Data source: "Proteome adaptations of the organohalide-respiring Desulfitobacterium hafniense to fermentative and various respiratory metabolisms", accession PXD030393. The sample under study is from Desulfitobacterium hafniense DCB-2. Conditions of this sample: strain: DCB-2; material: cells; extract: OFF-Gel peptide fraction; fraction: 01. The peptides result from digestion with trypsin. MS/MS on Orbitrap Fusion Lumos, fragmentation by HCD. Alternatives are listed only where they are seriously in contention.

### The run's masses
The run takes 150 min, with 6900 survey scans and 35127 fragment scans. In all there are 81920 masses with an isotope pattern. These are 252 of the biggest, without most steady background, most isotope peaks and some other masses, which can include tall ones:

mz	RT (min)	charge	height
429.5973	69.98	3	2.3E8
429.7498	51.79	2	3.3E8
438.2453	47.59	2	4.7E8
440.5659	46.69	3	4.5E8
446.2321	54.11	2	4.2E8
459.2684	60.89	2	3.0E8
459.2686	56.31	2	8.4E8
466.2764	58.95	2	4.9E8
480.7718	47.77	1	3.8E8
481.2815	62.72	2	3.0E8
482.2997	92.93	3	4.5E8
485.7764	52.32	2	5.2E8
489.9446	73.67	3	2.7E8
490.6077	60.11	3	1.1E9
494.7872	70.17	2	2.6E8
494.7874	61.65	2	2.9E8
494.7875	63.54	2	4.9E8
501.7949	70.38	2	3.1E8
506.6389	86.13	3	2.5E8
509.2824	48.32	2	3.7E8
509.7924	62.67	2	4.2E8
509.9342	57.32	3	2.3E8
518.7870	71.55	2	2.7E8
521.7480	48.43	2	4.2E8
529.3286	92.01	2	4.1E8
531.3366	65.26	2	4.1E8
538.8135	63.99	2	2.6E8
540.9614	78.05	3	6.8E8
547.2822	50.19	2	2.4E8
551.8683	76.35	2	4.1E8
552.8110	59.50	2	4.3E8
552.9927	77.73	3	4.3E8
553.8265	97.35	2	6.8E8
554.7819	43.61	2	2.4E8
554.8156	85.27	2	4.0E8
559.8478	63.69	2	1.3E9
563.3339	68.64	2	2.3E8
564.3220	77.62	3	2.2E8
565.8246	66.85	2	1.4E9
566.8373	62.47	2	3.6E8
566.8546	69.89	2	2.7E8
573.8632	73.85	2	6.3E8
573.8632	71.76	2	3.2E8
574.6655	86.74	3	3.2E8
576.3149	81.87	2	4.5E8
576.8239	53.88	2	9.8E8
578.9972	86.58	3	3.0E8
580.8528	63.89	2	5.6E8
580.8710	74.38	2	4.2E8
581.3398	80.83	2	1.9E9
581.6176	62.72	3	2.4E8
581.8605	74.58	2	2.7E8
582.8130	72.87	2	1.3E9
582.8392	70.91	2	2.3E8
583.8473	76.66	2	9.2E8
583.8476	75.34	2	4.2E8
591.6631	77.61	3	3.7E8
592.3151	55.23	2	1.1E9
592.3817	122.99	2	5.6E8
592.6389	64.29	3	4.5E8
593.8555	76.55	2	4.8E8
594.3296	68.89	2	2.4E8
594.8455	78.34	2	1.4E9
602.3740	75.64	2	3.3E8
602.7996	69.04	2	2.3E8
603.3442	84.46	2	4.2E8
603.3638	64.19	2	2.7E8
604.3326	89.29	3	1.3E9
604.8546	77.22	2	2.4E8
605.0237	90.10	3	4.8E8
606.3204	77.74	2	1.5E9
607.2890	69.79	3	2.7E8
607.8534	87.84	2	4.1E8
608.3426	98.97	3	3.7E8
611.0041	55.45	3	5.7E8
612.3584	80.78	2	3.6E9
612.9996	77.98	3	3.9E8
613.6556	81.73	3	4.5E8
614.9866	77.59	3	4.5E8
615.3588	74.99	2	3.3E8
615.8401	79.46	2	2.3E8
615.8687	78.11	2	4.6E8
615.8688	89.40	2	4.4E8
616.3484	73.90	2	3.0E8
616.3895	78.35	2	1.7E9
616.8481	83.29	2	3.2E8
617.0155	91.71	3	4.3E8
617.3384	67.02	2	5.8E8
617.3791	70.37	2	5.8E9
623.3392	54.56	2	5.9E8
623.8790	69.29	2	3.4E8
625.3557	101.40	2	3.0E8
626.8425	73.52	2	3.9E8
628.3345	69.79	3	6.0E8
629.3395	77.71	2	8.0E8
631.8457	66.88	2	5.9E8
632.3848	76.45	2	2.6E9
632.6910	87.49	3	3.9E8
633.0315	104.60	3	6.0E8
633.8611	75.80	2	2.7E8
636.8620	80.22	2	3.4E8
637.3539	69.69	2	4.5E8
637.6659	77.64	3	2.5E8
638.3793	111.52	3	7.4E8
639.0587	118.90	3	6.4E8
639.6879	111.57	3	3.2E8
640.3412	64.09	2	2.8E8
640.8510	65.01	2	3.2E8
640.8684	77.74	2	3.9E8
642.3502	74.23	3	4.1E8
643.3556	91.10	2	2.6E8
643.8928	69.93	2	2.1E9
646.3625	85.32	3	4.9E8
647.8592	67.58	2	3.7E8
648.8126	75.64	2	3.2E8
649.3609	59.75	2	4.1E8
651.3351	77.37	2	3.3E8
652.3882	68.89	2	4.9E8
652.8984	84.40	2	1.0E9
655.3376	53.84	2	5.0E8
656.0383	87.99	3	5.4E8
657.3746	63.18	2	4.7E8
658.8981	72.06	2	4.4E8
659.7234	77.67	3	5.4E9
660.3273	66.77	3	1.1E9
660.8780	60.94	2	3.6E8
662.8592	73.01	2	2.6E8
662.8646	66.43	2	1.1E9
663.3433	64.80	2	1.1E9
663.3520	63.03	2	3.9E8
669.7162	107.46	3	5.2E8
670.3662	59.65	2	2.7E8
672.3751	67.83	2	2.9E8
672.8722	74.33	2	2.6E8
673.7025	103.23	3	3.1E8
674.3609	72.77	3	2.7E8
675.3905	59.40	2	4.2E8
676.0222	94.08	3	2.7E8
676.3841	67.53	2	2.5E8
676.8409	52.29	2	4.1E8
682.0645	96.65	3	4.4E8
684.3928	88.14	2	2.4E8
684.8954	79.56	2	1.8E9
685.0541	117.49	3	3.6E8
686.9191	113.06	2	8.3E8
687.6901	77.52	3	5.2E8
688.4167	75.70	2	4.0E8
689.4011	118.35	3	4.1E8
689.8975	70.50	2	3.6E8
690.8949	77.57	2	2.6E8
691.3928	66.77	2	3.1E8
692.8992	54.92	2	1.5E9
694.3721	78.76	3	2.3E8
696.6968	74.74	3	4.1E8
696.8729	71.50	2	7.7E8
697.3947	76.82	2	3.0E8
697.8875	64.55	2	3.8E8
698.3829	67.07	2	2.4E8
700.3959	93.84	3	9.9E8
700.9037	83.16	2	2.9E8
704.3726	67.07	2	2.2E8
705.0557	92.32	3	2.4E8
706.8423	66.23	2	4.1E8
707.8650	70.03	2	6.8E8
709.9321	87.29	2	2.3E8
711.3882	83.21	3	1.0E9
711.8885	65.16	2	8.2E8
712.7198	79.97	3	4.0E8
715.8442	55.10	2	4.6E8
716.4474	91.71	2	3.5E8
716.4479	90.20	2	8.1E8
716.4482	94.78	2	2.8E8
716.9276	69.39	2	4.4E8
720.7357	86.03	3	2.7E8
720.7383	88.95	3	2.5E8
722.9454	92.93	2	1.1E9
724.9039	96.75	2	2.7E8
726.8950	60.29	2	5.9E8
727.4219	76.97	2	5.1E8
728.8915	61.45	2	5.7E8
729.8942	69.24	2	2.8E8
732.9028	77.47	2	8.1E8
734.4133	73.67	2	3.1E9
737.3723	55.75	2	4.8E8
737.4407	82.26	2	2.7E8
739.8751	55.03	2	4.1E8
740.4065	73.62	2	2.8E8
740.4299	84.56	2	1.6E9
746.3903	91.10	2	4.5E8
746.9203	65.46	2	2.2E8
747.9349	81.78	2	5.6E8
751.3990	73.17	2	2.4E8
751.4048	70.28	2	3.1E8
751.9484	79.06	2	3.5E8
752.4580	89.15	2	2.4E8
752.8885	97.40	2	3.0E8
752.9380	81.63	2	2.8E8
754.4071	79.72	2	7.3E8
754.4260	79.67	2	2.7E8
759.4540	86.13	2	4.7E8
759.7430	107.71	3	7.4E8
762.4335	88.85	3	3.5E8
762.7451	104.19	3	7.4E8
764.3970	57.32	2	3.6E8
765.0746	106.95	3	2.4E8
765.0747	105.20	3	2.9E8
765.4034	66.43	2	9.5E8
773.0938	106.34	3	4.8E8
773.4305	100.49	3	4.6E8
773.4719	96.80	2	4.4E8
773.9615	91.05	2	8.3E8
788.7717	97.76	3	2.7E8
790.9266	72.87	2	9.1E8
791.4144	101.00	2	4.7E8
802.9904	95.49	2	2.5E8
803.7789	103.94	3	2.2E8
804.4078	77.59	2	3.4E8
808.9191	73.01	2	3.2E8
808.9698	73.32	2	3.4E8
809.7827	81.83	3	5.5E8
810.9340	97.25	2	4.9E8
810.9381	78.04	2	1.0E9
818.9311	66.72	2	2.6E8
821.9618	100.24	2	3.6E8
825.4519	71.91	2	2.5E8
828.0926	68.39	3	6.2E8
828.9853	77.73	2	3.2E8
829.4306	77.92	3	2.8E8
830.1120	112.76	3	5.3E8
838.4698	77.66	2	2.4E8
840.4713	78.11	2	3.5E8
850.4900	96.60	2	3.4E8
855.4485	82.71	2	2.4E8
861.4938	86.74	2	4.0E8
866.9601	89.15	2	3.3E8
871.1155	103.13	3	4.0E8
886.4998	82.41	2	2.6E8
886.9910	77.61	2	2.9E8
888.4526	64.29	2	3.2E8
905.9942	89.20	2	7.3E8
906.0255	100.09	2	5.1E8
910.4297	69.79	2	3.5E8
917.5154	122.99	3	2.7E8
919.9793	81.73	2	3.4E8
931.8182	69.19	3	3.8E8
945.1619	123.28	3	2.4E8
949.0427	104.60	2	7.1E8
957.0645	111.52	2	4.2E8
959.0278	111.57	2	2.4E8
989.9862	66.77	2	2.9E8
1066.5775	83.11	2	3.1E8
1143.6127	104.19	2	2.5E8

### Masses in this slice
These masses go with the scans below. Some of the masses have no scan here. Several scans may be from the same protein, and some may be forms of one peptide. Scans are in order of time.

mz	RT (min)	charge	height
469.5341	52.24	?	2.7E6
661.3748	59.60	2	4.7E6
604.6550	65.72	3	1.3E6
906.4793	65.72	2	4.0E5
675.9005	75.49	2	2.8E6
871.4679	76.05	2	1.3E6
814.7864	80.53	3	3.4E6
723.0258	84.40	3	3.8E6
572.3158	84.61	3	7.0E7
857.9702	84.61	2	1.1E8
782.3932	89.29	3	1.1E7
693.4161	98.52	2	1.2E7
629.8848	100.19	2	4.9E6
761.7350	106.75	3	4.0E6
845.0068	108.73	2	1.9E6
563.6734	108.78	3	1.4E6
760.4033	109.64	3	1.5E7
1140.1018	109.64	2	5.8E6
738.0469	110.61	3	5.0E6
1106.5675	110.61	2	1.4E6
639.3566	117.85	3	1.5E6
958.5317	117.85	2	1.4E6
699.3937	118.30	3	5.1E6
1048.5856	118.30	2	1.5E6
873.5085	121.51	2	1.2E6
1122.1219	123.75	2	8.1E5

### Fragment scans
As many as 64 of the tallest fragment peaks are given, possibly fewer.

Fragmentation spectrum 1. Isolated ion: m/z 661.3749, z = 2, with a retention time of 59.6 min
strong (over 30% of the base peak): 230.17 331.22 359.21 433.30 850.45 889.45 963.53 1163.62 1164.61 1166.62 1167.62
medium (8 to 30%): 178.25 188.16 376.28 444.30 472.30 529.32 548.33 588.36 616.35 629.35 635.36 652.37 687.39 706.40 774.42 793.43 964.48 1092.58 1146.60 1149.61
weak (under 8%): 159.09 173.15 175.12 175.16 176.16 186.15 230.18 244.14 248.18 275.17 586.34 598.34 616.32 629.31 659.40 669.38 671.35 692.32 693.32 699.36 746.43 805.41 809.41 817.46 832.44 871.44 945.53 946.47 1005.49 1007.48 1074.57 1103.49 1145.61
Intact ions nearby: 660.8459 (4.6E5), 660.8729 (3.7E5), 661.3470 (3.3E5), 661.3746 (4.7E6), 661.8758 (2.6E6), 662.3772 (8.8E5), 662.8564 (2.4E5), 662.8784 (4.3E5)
Call: [+229.1629]-ELGSASDGK[+229.1629], high
From: GntR domain protein (Dhaf_4413, B8FVL6)
Ions assigned:
mz,ion
376.28,y1
433.30,y2
548.33,y3
635.36,y4
706.40,y5
793.43,y6
850.45,y7
963.53,y8
359.21,b1
472.30,b2
529.32,b3
616.35,b4
687.39,b5
774.42,b6
889.45,b7
946.47,b8
832.44,y7-H2O
945.53,y8-H2O
598.34,b4-H2O
669.38,b5-H2O
871.44,b7-H2O
331.22,a1
444.30,a2
588.36,a4
659.40,a5
746.43,a6
652.37,prec-H2O++
230.17,tag ion

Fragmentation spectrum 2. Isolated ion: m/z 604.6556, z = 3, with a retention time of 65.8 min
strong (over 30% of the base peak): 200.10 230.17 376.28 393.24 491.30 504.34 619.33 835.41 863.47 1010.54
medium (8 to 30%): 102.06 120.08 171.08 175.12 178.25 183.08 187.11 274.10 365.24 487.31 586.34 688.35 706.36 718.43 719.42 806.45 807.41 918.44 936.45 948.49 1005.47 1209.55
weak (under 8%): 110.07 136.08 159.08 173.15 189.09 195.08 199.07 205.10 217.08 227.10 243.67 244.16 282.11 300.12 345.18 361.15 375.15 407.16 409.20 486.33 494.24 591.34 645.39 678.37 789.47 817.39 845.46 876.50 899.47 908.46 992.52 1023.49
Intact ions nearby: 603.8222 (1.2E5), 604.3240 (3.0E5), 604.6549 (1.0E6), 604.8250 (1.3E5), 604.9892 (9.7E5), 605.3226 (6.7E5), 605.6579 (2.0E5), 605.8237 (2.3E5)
Call: [+229.1629]-YPESETSADVQK[+229.1629], high
From: Mg chelatase, subunit ChlI (Dhaf_3733, B8FRI9)
Ions assigned:
mz,ion
376.28,y1
504.34,y2
718.43,y4
789.47,y5
876.50,y6
393.24,b1
619.33,b3
706.36,b4
835.41,b5
936.45,b6
1023.49,b7
1209.55,b9
486.33,y2-H2O
487.31,y2-NH3
244.16,y2-NH3++
688.35,b4-H2O
817.39,b5-H2O
918.44,b6-H2O
1005.47,b7-H2O
365.24,a1
591.34,a3
678.37,a4
807.41,a5
908.46,a6
159.08,internal-SA
171.08,internal-TS-H2O
189.09,internal-TS
199.07,internal-ES-H2O
217.08,internal-ES
227.10,internal-PE
274.10,internal-SAD
375.15,internal-TSAD
102.06,imm E
136.08,imm Y
230.17,tag ion

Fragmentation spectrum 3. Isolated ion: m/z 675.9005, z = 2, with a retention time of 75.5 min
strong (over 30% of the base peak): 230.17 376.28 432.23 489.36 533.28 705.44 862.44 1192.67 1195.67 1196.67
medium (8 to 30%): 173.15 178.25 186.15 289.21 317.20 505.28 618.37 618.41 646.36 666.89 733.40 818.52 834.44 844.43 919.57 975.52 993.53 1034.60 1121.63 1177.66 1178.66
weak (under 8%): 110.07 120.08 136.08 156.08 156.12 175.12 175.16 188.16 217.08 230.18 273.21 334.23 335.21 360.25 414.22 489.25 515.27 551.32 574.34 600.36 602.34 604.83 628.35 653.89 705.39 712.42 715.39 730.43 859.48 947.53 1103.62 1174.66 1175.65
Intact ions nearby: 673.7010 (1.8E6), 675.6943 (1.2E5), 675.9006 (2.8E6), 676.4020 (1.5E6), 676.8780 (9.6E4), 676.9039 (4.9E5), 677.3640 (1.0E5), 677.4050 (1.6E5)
Call: [+229.1629]-SESLEVTK[+229.1629], fairly high
From: Mg chelatase, subunit ChlI (Dhaf_3733, B8FRI9)
Ions assigned:
mz,ion
376.28,y1
705.44,y4
818.52,y5
1034.60,y7
317.20,b1
533.28,b3
646.36,b4
975.52,b7
515.27,b3-H2O
628.35,b4-H2O
289.21,a1
505.28,a3
618.37,a4
947.53,a7
666.89,prec-H2O++
230.17,tag ion

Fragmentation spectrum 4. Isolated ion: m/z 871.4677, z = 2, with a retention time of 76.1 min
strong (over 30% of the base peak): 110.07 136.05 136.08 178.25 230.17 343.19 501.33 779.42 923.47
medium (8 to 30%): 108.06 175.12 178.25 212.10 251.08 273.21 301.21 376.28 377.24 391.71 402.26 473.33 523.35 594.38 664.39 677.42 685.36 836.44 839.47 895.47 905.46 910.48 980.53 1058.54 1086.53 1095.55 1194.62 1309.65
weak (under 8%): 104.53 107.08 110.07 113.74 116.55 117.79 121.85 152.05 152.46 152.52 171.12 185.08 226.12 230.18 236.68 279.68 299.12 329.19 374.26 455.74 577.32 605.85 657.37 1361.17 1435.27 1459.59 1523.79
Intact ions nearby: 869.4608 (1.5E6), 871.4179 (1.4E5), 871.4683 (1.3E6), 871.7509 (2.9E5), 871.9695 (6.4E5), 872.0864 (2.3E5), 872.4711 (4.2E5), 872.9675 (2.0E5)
Call: unassigned

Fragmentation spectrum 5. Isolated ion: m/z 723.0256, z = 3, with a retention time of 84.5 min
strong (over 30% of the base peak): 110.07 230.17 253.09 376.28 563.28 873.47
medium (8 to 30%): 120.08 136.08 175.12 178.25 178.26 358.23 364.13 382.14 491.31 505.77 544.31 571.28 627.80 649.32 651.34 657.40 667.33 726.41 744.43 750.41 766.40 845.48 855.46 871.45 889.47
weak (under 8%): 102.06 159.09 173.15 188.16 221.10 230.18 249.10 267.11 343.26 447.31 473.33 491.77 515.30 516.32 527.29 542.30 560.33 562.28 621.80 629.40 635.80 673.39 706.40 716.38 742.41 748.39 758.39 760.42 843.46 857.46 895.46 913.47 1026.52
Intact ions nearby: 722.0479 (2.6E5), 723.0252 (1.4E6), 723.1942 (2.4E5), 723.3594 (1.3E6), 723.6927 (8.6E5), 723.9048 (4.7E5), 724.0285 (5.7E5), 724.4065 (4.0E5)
Call: unknown

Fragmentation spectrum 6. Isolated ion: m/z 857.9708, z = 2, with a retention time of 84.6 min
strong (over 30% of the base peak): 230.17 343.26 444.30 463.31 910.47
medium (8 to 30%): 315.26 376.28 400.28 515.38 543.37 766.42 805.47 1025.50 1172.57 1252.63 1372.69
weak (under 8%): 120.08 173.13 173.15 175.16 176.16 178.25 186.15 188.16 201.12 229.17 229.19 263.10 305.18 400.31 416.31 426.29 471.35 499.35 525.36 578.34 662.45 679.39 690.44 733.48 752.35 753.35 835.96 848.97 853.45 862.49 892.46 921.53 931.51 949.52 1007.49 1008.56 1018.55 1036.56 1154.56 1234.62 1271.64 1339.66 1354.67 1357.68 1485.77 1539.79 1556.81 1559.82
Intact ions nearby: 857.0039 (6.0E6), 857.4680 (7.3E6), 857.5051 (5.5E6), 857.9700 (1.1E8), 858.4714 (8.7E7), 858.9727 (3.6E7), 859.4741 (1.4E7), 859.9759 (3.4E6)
Call: [+229.1629]-ITVFDGSSTDSK[+229.1629], high
From: Cephalosporin hydroxylase (Dhaf_4184, B8FTV0)
Ions assigned:
mz,ion
376.28,y1
463.31,y2
578.34,y3
679.39,y4
766.42,y5
853.45,y6
910.47,y7
1025.50,y8
1172.57,y9
1271.64,y10
1372.69,y11
343.26,b1
444.30,b2
543.37,b3
690.44,b4
805.47,b5
862.49,b6
949.52,b7
1036.56,b8
1252.63,b10
1339.66,b11
892.46,y7-H2O
1007.49,y8-H2O
1154.56,y9-H2O
1354.67,y11-H2O
426.29,b2-H2O
525.36,b3-H2O
931.51,b7-H2O
1018.55,b8-H2O
1234.62,b10-H2O
315.26,a1
416.31,a2
515.38,a3
662.45,a4
921.53,a7
1008.56,a8
848.97,prec-H2O++
173.13,internal-TV-CO
201.12,internal-TV
263.10,internal-FD
120.08,imm F
230.17,tag ion

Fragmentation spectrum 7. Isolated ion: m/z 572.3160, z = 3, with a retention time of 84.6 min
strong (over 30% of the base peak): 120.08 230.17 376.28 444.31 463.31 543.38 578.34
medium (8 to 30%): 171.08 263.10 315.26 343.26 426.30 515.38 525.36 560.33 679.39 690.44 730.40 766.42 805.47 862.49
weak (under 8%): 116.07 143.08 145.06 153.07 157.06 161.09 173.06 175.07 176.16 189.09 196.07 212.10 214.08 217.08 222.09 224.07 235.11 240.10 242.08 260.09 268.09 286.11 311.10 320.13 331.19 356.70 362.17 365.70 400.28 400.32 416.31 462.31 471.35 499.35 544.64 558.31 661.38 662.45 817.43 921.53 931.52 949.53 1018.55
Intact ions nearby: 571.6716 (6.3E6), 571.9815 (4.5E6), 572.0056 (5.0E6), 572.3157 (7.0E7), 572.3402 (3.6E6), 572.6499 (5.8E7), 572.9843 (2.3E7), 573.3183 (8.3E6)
Same neutral mass as scan 6, at another charge and at about the same time. Recurring here: scan 6's b5, b6, b7, y1, y2, y3, y4 and y5.
Call: [+229.1629]-ITVFDGSSTDSK[+229.1629], high
From: Cephalosporin hydroxylase (Dhaf_4184, B8FTV0)
Ions assigned:
mz,ion
376.28,y1
463.31,y2
578.34,y3
679.39,y4
766.42,y5
343.26,b1
444.31,b2
543.38,b3
690.44,b4
805.47,b5
862.49,b6
949.53,b7
560.33,y3-H2O
661.38,y4-H2O
331.19,y4-H2O++
426.30,b2-H2O
525.36,b3-H2O
931.52,b7-H2O
1018.55,b8-H2O
315.26,a1
416.31,a2
515.38,a3
662.45,a4
921.53,a7
145.06,internal-GS
157.06,internal-SS-H2O
161.09,internal-ST-CO
171.08,internal-ST-H2O
173.06,internal-DG
175.07,internal-SS
189.09,internal-ST
217.08,internal-TD
235.11,internal-FD-CO
242.08,internal-DGS-H2O
260.09,internal-DGS
263.10,internal-FD
320.13,internal-FDG
362.17,internal-VFD
120.08,imm F
230.17,tag ion

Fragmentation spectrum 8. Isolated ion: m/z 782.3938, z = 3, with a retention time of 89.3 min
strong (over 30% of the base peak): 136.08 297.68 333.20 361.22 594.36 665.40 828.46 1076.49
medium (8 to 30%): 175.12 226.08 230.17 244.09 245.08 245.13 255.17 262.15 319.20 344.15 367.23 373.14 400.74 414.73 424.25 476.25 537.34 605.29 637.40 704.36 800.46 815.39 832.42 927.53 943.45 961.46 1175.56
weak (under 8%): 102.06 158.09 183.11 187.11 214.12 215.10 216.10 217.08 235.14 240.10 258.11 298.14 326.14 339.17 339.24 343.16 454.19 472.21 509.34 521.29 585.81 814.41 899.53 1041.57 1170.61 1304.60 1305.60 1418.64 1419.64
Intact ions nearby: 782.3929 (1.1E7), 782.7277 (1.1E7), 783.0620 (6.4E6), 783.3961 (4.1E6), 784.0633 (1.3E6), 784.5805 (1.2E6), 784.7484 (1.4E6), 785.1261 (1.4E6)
Call: [+229.1629]-HGLGAYVNEVDEQVEDVSR, high
From: GntR domain protein (Dhaf_4413, B8FVL6)
Ions assigned:
mz,ion
175.12,y1
262.15,y2
361.22,y3
476.25,y4
605.29,y5
704.36,y6
832.42,y7
961.46,y8
1076.49,y9
1175.56,y10
1304.60,y11
1418.64,y12
367.23,b1
424.25,b2
537.34,b3
594.36,b4
297.68,b4++
665.40,b5
333.20,b5++
828.46,b6
414.73,b6++
927.53,b7
1041.57,b8
521.29,b8++
1170.61,b9
585.81,b9++
158.09,y1-NH3
245.13,y2-NH3
814.41,y7-H2O
815.39,y7-NH3
943.45,y8-H2O
339.24,a1
509.34,a3
637.40,a5
800.46,a6
899.53,a7
187.11,internal-VS
214.12,internal-VN
215.10,internal-VD
216.10,internal-NE-CO
217.08,internal-DE-CO
226.08,internal-NE-H2O
240.10,internal-EQ-H2O
244.09,internal-NE
245.08,internal-DE
258.11,internal-EQ
326.14,internal-EVD-H2O
343.16,internal-VNE
344.15,internal-EVD
373.14,internal-DEQ
472.21,internal-VDEQ
102.06,imm E
136.08,imm Y
230.17,tag ion
1305.60,y11 M+1
1419.64,y12 M+1

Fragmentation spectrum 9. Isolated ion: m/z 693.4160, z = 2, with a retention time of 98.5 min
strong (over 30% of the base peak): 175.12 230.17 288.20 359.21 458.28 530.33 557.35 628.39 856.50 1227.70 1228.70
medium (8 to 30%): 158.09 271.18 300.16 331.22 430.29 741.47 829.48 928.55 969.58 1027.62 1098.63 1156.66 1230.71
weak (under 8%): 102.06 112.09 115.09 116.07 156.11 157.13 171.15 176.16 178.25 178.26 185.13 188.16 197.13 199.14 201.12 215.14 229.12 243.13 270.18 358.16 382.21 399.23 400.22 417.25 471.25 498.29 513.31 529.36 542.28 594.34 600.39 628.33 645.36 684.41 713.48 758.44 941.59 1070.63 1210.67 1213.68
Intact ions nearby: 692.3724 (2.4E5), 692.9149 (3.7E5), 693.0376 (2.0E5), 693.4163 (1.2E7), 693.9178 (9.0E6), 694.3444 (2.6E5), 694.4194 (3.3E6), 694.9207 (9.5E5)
Call: [+229.1629]-EVVAIDIELR, high
From: Cephalosporin hydroxylase (Dhaf_4184, B8FTV0)
Ions assigned:
mz,ion
175.12,y1
288.20,y2
417.25,y3
530.33,y4
645.36,y5
758.44,y6
829.48,y7
928.55,y8
1027.62,y9
359.21,b1
458.28,b2
557.35,b3
628.39,b4
741.47,b5
856.50,b6
969.58,b7
1098.63,b8
158.09,y1-NH3
271.18,y2-NH3
400.22,y3-NH3
513.31,y4-NH3
628.33,y5-NH3
331.22,a1
430.29,a2
529.36,a3
600.39,a4
713.48,a5
941.59,a7
1070.63,a8
684.41,prec-H2O++
157.13,internal-AI-CO
171.15,internal-VV-CO
185.13,internal-AI
199.14,internal-VV
201.12,internal-ID-CO
215.14,internal-IE-CO
229.12,internal-ID
243.13,internal-IE
270.18,internal-VVA
300.16,internal-AID
358.16,internal-DIE
399.23,internal-VAID
471.25,internal-IDIE
102.06,imm E
112.09,imm R-NH3
230.17,tag ion

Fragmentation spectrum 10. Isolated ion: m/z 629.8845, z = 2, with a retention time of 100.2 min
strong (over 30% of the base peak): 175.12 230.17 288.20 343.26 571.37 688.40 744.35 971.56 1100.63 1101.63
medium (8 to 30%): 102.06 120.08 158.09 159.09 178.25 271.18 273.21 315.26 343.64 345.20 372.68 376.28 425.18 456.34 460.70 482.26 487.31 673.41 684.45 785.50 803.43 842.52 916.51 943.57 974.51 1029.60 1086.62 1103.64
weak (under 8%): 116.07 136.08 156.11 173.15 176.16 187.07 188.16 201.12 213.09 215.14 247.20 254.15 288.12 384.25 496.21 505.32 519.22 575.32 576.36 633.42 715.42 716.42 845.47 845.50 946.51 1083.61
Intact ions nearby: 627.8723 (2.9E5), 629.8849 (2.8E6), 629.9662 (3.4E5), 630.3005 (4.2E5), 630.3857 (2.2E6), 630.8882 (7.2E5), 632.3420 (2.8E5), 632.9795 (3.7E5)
Call: [+229.1629]-ILDLTGEIR, high
From: GntR domain protein (Dhaf_4413, B8FVL6)
Ions assigned:
mz,ion
175.12,y1
288.20,y2
575.32,y5
688.40,y6
803.43,y7
916.51,y8
343.26,b1
456.34,b2
571.37,b3
684.45,b4
785.50,b5
842.52,b6
971.56,b7
158.09,y1-NH3
271.18,y2-NH3
315.26,a1
943.57,a7
187.07,internal-GE
215.14,internal-LT
288.12,internal-TGE
102.06,imm E
230.17,tag ion

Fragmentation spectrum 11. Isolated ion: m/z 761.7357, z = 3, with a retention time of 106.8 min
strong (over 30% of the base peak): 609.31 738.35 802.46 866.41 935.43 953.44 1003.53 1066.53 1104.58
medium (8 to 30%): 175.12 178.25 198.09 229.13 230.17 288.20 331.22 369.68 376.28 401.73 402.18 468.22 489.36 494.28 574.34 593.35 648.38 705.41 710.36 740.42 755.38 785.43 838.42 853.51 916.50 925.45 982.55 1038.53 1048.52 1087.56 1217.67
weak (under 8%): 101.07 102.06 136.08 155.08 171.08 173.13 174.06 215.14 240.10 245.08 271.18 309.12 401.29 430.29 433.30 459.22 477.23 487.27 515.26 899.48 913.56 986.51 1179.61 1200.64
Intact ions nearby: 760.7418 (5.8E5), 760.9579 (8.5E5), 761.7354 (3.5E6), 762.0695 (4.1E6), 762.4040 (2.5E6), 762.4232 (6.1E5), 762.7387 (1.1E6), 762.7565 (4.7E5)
Call: [+229.1629]-TYDEQSLITSNPGGW[+3.9949]LLR, fairly high
From: Cephalosporin hydroxylase (Dhaf_4184, B8FTV0)
Ions assigned:
mz,ion
175.12,y1
288.20,y2
401.29,y3
648.38,y5
705.41,y6
802.46,y7
401.73,y7++
916.50,y8
1003.53,y9
1104.58,y10
1217.67,y11
331.22,b1
494.28,b2
609.31,b3
738.35,b4
866.41,b5
953.44,b6
1066.53,b7
1179.61,b8
271.18,y2-NH3
574.34,y4-NH3
785.43,y7-NH3
899.48,y8-NH3
986.51,y9-NH3
1087.56,y10-NH3
1200.64,y11-NH3
935.43,b6-H2O
1048.52,b7-H2O
710.36,a4
838.42,a5
925.45,a6
1038.53,a7
155.08,internal-PG
215.14,internal-IT
245.08,internal-DE
402.18,internal-PGGW[+3.9949]
515.26,internal-PGGW[+3.9949]L
101.07,imm Q
102.06,imm E
136.08,imm Y
230.17,tag ion

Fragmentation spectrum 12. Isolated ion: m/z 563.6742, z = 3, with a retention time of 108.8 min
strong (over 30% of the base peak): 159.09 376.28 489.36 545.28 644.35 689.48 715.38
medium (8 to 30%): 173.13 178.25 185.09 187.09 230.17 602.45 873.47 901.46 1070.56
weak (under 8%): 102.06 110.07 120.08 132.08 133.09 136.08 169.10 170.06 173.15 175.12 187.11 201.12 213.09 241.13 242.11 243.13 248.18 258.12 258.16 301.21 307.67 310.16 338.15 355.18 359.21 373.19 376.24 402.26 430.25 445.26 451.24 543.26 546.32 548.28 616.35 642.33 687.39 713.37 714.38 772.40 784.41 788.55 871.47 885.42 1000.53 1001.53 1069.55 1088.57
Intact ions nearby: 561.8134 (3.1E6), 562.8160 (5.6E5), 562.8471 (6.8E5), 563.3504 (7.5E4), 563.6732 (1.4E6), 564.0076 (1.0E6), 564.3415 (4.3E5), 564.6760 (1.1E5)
Call: [+229.1629]-AEDVAWVSIIK[+229.1629], high
From: Cobalt-precorrin-5B C(1)-methyltransferase (cbiD, B8G233)
Ions assigned:
mz,ion
376.28,y1
489.36,y2
602.45,y3
689.48,y4
788.55,y5
301.21,b1
430.25,b2
545.28,b3
644.35,b4
715.38,b5
901.46,b6
1000.53,b7
1069.55,b8-H2O
402.26,a2
616.35,a4
687.39,a5
873.47,a6
169.10,internal-VS-H2O
173.13,internal-SI-CO
187.11,internal-VS
201.12,internal-SI
258.12,internal-AW
355.18,internal-WVS-H2O
373.19,internal-WVS
102.06,imm E
159.09,imm W
230.17,tag ion
1001.53,b7 M+1
1070.56,b8-H2O M+1

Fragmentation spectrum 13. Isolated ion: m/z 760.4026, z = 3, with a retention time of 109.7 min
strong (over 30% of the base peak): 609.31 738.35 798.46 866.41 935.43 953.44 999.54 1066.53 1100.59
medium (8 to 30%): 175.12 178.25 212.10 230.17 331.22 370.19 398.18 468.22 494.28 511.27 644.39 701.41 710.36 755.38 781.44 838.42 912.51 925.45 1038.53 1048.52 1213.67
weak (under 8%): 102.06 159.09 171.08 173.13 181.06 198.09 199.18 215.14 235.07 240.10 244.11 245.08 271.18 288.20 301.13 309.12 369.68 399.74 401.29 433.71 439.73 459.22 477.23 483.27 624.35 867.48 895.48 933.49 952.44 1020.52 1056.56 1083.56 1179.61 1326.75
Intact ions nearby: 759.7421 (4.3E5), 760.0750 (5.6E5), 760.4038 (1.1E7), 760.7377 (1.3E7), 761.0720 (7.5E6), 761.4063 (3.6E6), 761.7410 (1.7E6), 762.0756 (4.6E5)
Relative to scan 11, the neutral mass is about 4.00 Da lighter. The peaks in common include scan 11's b4, b5, b6, b7, b8, y1, y2 and y3. Shifted by that mass, divided by the ion's charge: scan 11's y5 to 644.39, y6 to 701.41, y7 to 798.46, y7++ to 399.74, y8 to 912.51.
Call: [+229.1629]-TYDEQSLITSNPGGWLLR, high
From: Cephalosporin hydroxylase (Dhaf_4184, B8FTV0)
Ions assigned:
mz,ion
175.12,y1
288.20,y2
401.29,y3
644.39,y5
701.41,y6
798.46,y7
399.74,y7++
912.51,y8
999.54,y9
1100.59,y10
1213.67,y11
1326.75,y12
331.22,b1
494.28,b2
609.31,b3
738.35,b4
866.41,b5
953.44,b6
1066.53,b7
1179.61,b8
271.18,y2-NH3
781.44,y7-NH3
895.48,y8-NH3
1083.56,y10-NH3
935.43,b6-H2O
1048.52,b7-H2O
710.36,a4
838.42,a5
925.45,a6
1038.53,a7
212.10,internal-NP
215.14,internal-IT
244.11,internal-GW
245.08,internal-DE
301.13,internal-GGW
398.18,internal-PGGW
511.27,internal-PGGWL
624.35,internal-PGGWLL
102.06,imm E
159.09,imm W
230.17,tag ion

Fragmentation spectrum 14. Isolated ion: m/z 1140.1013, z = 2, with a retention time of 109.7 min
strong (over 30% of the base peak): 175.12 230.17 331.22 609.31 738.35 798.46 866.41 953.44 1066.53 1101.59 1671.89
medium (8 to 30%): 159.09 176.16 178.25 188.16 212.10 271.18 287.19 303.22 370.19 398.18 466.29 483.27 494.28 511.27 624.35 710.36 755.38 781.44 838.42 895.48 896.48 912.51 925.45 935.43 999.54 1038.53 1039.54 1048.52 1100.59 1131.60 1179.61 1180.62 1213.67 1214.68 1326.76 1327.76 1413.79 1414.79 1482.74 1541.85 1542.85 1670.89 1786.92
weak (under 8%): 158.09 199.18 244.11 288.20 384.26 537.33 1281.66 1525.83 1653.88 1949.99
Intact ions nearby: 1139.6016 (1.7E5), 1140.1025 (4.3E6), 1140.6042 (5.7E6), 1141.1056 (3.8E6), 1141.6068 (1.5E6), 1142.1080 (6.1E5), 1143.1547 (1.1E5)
Same neutral mass as scan 13, at another charge and at about the same time. The peaks in common include scan 13's y1, y2, y7, y8, y9, y10, y11 and y12.
Call: [+229.1629]-TYDEQSLITSNPGGWLLR, high
From: Cephalosporin hydroxylase (Dhaf_4184, B8FTV0)
Ions assigned:
mz,ion
175.12,y1
288.20,y2
798.46,y7
912.51,y8
999.54,y9
1100.59,y10
1213.67,y11
1326.76,y12
1413.79,y13
1541.85,y14
1670.89,y15
331.22,b1
494.28,b2
609.31,b3
738.35,b4
866.41,b5
953.44,b6
1066.53,b7
1179.61,b8
158.09,y1-NH3
271.18,y2-NH3
384.26,y3-NH3
781.44,y7-NH3
895.48,y8-NH3
935.43,b6-H2O
1048.52,b7-H2O
303.22,a1
466.29,a2
710.36,a4
838.42,a5
925.45,a6
1038.53,a7
1131.60,prec-NH3++
212.10,internal-NP
244.11,internal-GW
398.18,internal-PGGW
511.27,internal-PGGWL
624.35,internal-PGGWLL
159.09,imm W
230.17,tag ion
896.48,y8-NH3 M+1
1039.54,a7 M+1
1101.59,y10 M+1
1180.62,b8 M+1
1214.68,y11 M+1
1327.76,y12 M+1
1414.79,y13 M+1

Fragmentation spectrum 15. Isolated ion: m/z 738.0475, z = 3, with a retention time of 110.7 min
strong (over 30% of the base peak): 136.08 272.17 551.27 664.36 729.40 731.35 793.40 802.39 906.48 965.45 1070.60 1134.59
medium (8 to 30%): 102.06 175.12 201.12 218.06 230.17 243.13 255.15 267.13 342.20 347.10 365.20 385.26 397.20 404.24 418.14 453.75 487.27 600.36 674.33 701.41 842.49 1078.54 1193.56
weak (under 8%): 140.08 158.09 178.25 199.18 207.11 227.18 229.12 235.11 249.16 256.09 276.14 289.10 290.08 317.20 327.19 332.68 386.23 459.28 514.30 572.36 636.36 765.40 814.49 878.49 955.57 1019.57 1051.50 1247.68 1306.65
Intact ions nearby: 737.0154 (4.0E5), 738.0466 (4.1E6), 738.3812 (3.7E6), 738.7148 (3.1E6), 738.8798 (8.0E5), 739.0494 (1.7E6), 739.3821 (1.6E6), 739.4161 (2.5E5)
Call: [+229.1629]-SSM[+15.9949]LELLDIYAGC[+57.0215]EIPR, high
From: Cephalosporin hydroxylase (Dhaf_4184, B8FTV0)
Ions assigned:
mz,ion
175.12,y1
272.17,y2
385.26,y3
514.30,y4
674.33,y5
731.35,y6
802.39,y7
965.45,y8
1078.54,y9
1193.56,y10
1306.65,y11
317.20,b1
404.24,b2
551.27,b3
664.36,b4
793.40,b5
906.48,b6
1019.57,b7
1134.59,b8
1247.68,b9
158.09,y1-NH3
255.15,y2-NH3
386.23,b2-H2O
487.27,b3-CH4SO
600.36,b4-CH4SO
729.40,b5-CH4SO
842.49,b6-CH4SO
955.57,b7-CH4SO
1070.60,b8-CH4SO
636.36,a4
765.40,a5
878.49,a6
199.18,internal-LL-CO
201.12,internal-LD-CO
207.11,internal-YA-CO
218.06,internal-GC[+57.0215]
227.18,internal-LL
229.12,internal-LD
235.11,internal-YA
243.13,internal-LE
289.10,internal-AGC[+57.0215]
290.08,internal-C[+57.0215]E
342.20,internal-LLD
347.10,internal-GC[+57.0215]E
418.14,internal-AGC[+57.0215]E
102.06,imm E
136.08,imm Y
230.17,tag ion

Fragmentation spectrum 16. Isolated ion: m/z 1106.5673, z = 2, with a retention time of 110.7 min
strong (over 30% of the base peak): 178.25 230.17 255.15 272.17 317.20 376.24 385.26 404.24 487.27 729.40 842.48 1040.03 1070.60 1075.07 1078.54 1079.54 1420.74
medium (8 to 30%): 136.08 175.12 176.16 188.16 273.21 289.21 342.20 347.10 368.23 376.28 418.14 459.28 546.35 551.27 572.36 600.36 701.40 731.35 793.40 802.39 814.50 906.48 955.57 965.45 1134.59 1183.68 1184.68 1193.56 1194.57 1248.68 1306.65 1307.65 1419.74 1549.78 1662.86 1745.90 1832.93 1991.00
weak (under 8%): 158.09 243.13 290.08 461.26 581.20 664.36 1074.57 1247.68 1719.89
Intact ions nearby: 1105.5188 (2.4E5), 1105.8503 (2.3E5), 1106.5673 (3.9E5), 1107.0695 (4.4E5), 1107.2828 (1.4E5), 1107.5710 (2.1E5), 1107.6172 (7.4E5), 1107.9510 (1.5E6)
The same neutral mass as scan 15, in a different charge state and at about the same time. The peaks in common include scan 15's y2, y3, y6, y7, y8, y9, y10 and y11.
Call: [+229.1629]-SSM[+15.9949]LELLDIYAGC[+57.0215]EIPR, high
From: Cephalosporin hydroxylase (Dhaf_4184, B8FTV0)
Ions assigned:
mz,ion
175.12,y1
272.17,y2
385.26,y3
731.35,y6
802.39,y7
965.45,y8
1078.54,y9
1193.56,y10
1306.65,y11
1419.74,y12
317.20,b1
404.24,b2
551.27,b3
664.36,b4
793.40,b5
906.48,b6
1134.59,b8
1247.68,b9
158.09,y1-NH3
255.15,y2-NH3
368.23,y3-NH3
487.27,b3-CH4SO
600.36,b4-CH4SO
729.40,b5-CH4SO
842.48,b6-CH4SO
955.57,b7-CH4SO
1070.60,b8-CH4SO
1183.68,b9-CH4SO
289.21,a1
376.24,a2
1074.57,prec-CH4SO++
342.20,internal-LLD
347.10,internal-GC[+57.0215]E
418.14,internal-AGC[+57.0215]E
136.08,imm Y
230.17,tag ion
1079.54,y9 M+1
1184.68,b9-CH4SO M+1
1194.57,y10 M+1
1248.68,b9 M+1
1307.65,y11 M+1

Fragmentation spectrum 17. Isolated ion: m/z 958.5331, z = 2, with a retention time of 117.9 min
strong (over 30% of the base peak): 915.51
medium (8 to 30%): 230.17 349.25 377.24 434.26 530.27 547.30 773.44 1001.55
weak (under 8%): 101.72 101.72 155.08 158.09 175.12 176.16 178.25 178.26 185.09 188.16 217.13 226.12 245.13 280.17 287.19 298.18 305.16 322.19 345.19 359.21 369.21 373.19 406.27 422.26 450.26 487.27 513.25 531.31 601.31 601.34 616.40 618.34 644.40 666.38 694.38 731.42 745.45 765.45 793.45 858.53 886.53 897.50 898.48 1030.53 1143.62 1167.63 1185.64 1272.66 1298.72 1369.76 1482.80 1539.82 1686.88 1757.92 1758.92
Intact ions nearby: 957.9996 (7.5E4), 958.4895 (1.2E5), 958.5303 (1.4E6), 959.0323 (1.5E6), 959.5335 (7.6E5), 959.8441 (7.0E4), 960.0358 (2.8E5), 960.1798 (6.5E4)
Call: [+229.1629]-FGPLELDPSLAPGAFR, high
From: Pseudouridine synthase (Dhaf_3411, B8FPJ7)
Ions assigned:
mz,ion
175.12,y1
322.19,y2
547.30,y5
618.34,y6
731.42,y7
915.51,y9
1030.53,y10
1143.62,y11
1272.66,y12
1482.80,y14
1539.82,y15
377.24,b1
434.26,b2
531.31,b3
644.40,b4
773.44,b5
886.53,b6
1001.55,b7
1185.64,b9
1298.72,b10
1369.76,b11
158.09,y1-NH3
305.16,y2-NH3
530.27,y5-NH3
601.31,y6-NH3
897.50,y9-H2O
898.48,y9-NH3
1167.63,b9-H2O
349.25,a1
406.27,a2
616.40,a4
745.45,a5
858.53,a6
155.08,internal-GP
185.09,internal-PS
226.12,internal-APG
280.17,internal-PSL-H2O
298.18,internal-PSL
369.21,internal-PSLA
373.19,internal-PGAF
230.17,tag ion

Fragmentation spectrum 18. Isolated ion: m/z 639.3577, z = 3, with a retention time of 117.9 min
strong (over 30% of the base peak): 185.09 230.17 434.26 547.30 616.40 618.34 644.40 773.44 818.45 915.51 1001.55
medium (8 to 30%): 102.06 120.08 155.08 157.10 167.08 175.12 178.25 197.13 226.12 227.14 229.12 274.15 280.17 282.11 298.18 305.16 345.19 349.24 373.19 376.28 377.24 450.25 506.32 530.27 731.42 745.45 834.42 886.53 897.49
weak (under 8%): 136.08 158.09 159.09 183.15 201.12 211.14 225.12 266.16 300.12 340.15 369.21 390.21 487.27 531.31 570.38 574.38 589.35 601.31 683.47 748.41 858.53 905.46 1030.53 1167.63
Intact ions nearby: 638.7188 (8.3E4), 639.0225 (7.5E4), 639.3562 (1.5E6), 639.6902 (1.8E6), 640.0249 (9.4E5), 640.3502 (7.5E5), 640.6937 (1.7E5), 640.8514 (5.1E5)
Same neutral mass as scan 17, in a different charge state and at about the same time. Recurring here: that scan's b6, b7, y1, y5, y6, y7, y9 and y10.
Call: [+229.1629]-FGPLELDPSLAPGAFR, high
From: Pseudouridine synthase (Dhaf_3411, B8FPJ7)
Ions assigned:
mz,ion
175.12,y1
450.25,y4
547.30,y5
274.15,y5++
618.34,y6
731.42,y7
818.45,y8
915.51,y9
1030.53,y10
377.24,b1
434.26,b2
531.31,b3
644.40,b4
773.44,b5
886.53,b6
1001.55,b7
158.09,y1-NH3
305.16,y2-NH3
530.27,y5-NH3
601.31,y6-NH3
897.49,y9-H2O
1167.63,b9-H2O
349.24,a1
616.40,a4
745.45,a5
858.53,a6
155.08,internal-GP
157.10,internal-PS-CO
167.08,internal-PS-H2O
183.15,internal-PL-CO
185.09,internal-PS
201.12,internal-SL
211.14,internal-PL
226.12,internal-APG
229.12,internal-LD
280.17,internal-PSL-H2O
282.11,internal-DPS-H2O
298.18,internal-PSL
300.12,internal-DPS
369.21,internal-PSLA
373.19,internal-PGAF
102.06,imm E
120.08,imm F
230.17,tag ion

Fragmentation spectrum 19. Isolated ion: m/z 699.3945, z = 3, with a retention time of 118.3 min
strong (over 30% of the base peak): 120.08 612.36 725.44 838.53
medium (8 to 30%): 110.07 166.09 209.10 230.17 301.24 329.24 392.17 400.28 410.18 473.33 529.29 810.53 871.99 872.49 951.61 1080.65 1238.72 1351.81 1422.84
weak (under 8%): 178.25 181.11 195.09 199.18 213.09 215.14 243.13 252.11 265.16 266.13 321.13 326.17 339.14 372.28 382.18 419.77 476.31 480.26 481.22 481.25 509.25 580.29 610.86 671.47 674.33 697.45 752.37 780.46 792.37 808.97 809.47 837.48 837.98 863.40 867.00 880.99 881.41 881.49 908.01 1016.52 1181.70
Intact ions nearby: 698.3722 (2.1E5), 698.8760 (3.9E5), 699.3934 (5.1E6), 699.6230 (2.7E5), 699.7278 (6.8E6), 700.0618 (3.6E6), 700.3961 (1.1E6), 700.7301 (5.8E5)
Call: [+229.1629]-VAPDLIIETGIAHGGSAVF, high
From: Cephalosporin hydroxylase (Dhaf_4184, B8FTV0)
Ions assigned:
mz,ion
166.09,y1
265.16,y2
674.33,y7
1016.52,y11
329.24,b1
400.28,b2
612.36,b4
725.44,b5
838.53,b6
951.61,b7
1080.65,b8
1181.70,b9
1238.72,b10
1351.81,b11
1422.84,b12
780.46,b13++
808.97,b14++
837.48,b15++
880.99,b16++
871.99,b16-H2O++
301.24,a1
372.28,a2
697.45,a5
810.53,a6
181.11,internal-AH-CO
195.09,internal-HG
209.10,internal-AH
213.09,internal-PD
215.14,internal-IE-CO
243.13,internal-IE
252.11,internal-HGG
266.13,internal-AHG
326.17,internal-PDL
339.14,internal-HGGS
110.07,imm H
120.08,imm F
230.17,tag ion
809.47,b14++ M+1
837.98,b15++ M+1
872.49,b16-H2O++ M+1
881.49,b16++ M+1

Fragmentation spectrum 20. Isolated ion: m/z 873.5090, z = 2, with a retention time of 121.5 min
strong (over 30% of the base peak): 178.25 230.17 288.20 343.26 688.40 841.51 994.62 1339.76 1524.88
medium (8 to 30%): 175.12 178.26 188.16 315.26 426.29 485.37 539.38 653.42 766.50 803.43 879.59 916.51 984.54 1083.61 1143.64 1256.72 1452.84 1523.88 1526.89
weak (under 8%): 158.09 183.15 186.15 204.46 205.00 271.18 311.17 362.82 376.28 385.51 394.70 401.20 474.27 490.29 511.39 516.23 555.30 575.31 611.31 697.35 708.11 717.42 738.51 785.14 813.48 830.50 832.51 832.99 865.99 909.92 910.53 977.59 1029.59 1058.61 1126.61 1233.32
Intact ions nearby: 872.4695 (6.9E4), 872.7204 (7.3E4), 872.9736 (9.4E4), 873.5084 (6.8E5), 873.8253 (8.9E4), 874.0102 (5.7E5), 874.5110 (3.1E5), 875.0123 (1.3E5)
Relative to scan 10, the neutral mass is about 487.25 Da heavier. Shared peaks include that scan's b1, y1, y2, y5, y6, y7 and y8. Moved by the same mass: scan 10's b3 to 1058.61 (b7 here).
Call: [+229.1629]-LM[+15.9949]INILDLTGEIR, high
From: GntR domain protein (Dhaf_4413, B8FVL6)
Ions assigned:
mz,ion
175.12,y1
288.20,y2
474.27,y4
575.31,y5
688.40,y6
803.43,y7
916.51,y8
1029.59,y9
1143.64,y10
1256.72,y11
343.26,b1
490.29,b2
717.42,b4
830.50,b5
1058.61,b7
158.09,y1-NH3
271.18,y2-NH3
1126.61,y10-NH3
1339.76,y12-CH4SO
426.29,b2-CH4SO
539.38,b3-CH4SO
653.42,b4-CH4SO
766.50,b5-CH4SO
813.48,b5-NH3
879.59,b6-CH4SO
994.62,b7-CH4SO
315.26,a1
841.51,prec-CH4SO++
401.20,internal-LTGE
230.17,tag ion

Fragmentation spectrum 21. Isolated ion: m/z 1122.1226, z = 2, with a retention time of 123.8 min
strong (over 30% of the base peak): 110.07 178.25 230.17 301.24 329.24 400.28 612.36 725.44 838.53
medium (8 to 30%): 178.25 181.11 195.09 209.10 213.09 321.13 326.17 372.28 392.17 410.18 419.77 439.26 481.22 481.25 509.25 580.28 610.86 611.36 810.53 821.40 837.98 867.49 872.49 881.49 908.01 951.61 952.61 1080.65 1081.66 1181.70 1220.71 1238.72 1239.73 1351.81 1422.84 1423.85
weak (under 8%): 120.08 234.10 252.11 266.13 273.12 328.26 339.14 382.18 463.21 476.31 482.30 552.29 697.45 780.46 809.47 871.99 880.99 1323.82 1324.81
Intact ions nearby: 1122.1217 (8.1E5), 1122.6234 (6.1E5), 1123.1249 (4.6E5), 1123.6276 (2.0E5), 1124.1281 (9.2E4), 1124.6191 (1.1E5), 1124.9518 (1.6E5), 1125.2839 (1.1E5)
Compared with scan 19, this peptide measures about 147.07 Da heavier. Recurring here: scan 19's b7, b8, b9, b10, b11, b12, b13++ and b16++. Moved by the same mass: scan 19's y7 to 821.40 (y8 here).
Call: [+229.1629]-VAPDLIIETGIAHGGSAVFF, high
From: Cephalosporin hydroxylase (Dhaf_4184, B8FTV0)
Ions assigned:
mz,ion
821.40,y8
329.24,b1
400.28,b2
612.36,b4
725.44,b5
838.53,b6
951.61,b7
1080.65,b8
1181.70,b9
1238.72,b10
1351.81,b11
1422.84,b12
780.46,b13++
880.99,b16++
1220.71,b10-H2O
871.99,b16-H2O++
301.24,a1
372.28,a2
697.45,a5
810.53,a6
1323.82,a11
181.11,internal-AH-CO
195.09,internal-HG
209.10,internal-AH
213.09,internal-PD
252.11,internal-HGG
266.13,internal-AHG
273.12,internal-GGSA
326.17,internal-PDL
339.14,internal-HGGS
439.26,internal-PDLI
110.07,imm H
120.08,imm F
230.17,tag ion
872.49,b16-H2O++ M+1
952.61,b7 M+1
1081.66,b8 M+1
1239.73,b10 M+1
1324.81,a11 M+1
1423.85,b12 M+1

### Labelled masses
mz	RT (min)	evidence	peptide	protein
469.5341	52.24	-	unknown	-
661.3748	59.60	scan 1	[+229.1629]-ELGSASDGK[+229.1629]	GntR domain protein (B8FVL6)
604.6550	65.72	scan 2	[+229.1629]-YPESETSADVQK[+229.1629]	Mg chelatase, subunit ChlI (B8FRI9)
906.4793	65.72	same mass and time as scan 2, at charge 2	[+229.1629]-YPESETSADVQK[+229.1629]	Mg chelatase, subunit ChlI (B8FRI9)
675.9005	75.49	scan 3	[+229.1629]-SESLEVTK[+229.1629]	Mg chelatase, subunit ChlI (B8FRI9)
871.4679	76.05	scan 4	unknown	-
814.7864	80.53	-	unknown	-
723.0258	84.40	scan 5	unknown	-
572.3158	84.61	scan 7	[+229.1629]-ITVFDGSSTDSK[+229.1629]	Cephalosporin hydroxylase (B8FTV0)
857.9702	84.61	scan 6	[+229.1629]-ITVFDGSSTDSK[+229.1629]	Cephalosporin hydroxylase (B8FTV0)
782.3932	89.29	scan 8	[+229.1629]-HGLGAYVNEVDEQVEDVSR	GntR domain protein (B8FVL6)
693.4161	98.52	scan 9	[+229.1629]-EVVAIDIELR	Cephalosporin hydroxylase (B8FTV0)
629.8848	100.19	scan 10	[+229.1629]-ILDLTGEIR	GntR domain protein (B8FVL6)
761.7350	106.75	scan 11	[+229.1629]-TYDEQSLITSNPGGW[+3.9949]LLR	Cephalosporin hydroxylase (B8FTV0)
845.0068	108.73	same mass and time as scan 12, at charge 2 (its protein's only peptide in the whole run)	[+229.1629]-AEDVAWVSIIK[+229.1629]	cbiD (rests on one peptide)
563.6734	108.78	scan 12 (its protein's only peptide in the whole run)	[+229.1629]-AEDVAWVSIIK[+229.1629]	cbiD (rests on one peptide)
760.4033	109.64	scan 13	[+229.1629]-TYDEQSLITSNPGGWLLR	Cephalosporin hydroxylase (B8FTV0)
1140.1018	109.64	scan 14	[+229.1629]-TYDEQSLITSNPGGWLLR	Cephalosporin hydroxylase (B8FTV0)
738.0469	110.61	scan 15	[+229.1629]-SSM[+15.9949]LELLDIYAGC[+57.0215]EIPR	Cephalosporin hydroxylase (B8FTV0)
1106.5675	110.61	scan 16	[+229.1629]-SSM[+15.9949]LELLDIYAGC[+57.0215]EIPR	Cephalosporin hydroxylase (B8FTV0)
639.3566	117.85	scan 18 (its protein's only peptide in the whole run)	[+229.1629]-FGPLELDPSLAPGAFR	Pseudouridine synthase (B8FPJ7) (rests on one peptide)
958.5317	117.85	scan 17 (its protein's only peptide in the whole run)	[+229.1629]-FGPLELDPSLAPGAFR	Pseudouridine synthase (B8FPJ7) (rests on one peptide)
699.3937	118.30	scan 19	[+229.1629]-VAPDLIIETGIAHGGSAVF	Cephalosporin hydroxylase (B8FTV0)
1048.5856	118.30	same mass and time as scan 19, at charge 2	[+229.1629]-VAPDLIIETGIAHGGSAVF	Cephalosporin hydroxylase (B8FTV0)
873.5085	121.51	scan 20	[+229.1629]-LM[+15.9949]INILDLTGEIR	GntR domain protein (B8FVL6)
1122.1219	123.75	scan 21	[+229.1629]-VAPDLIIETGIAHGGSAVFF	Cephalosporin hydroxylase (B8FTV0)

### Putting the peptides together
- Scans 1, 8, 10 and 20: 4 peptides of GntR domain protein (Dhaf_4413, B8FVL6). These scans cover residues 68-86, 137-145 and 169-181 of its 241 residues.
- Scans 2 and 3: 2 peptides of Mg chelatase, subunit ChlI (Dhaf_3733, B8FRI9). These scans cover residues 243-250 and 402-413 of its 507 residues.
- Scans 6, 7, 9, 11, 13, 14, 15, 16, 19 and 21: 6 peptides of Cephalosporin hydroxylase (Dhaf_4184, B8FTV0). These scans cover residues 69-115, 131-142 and 231-248 of its 250 residues.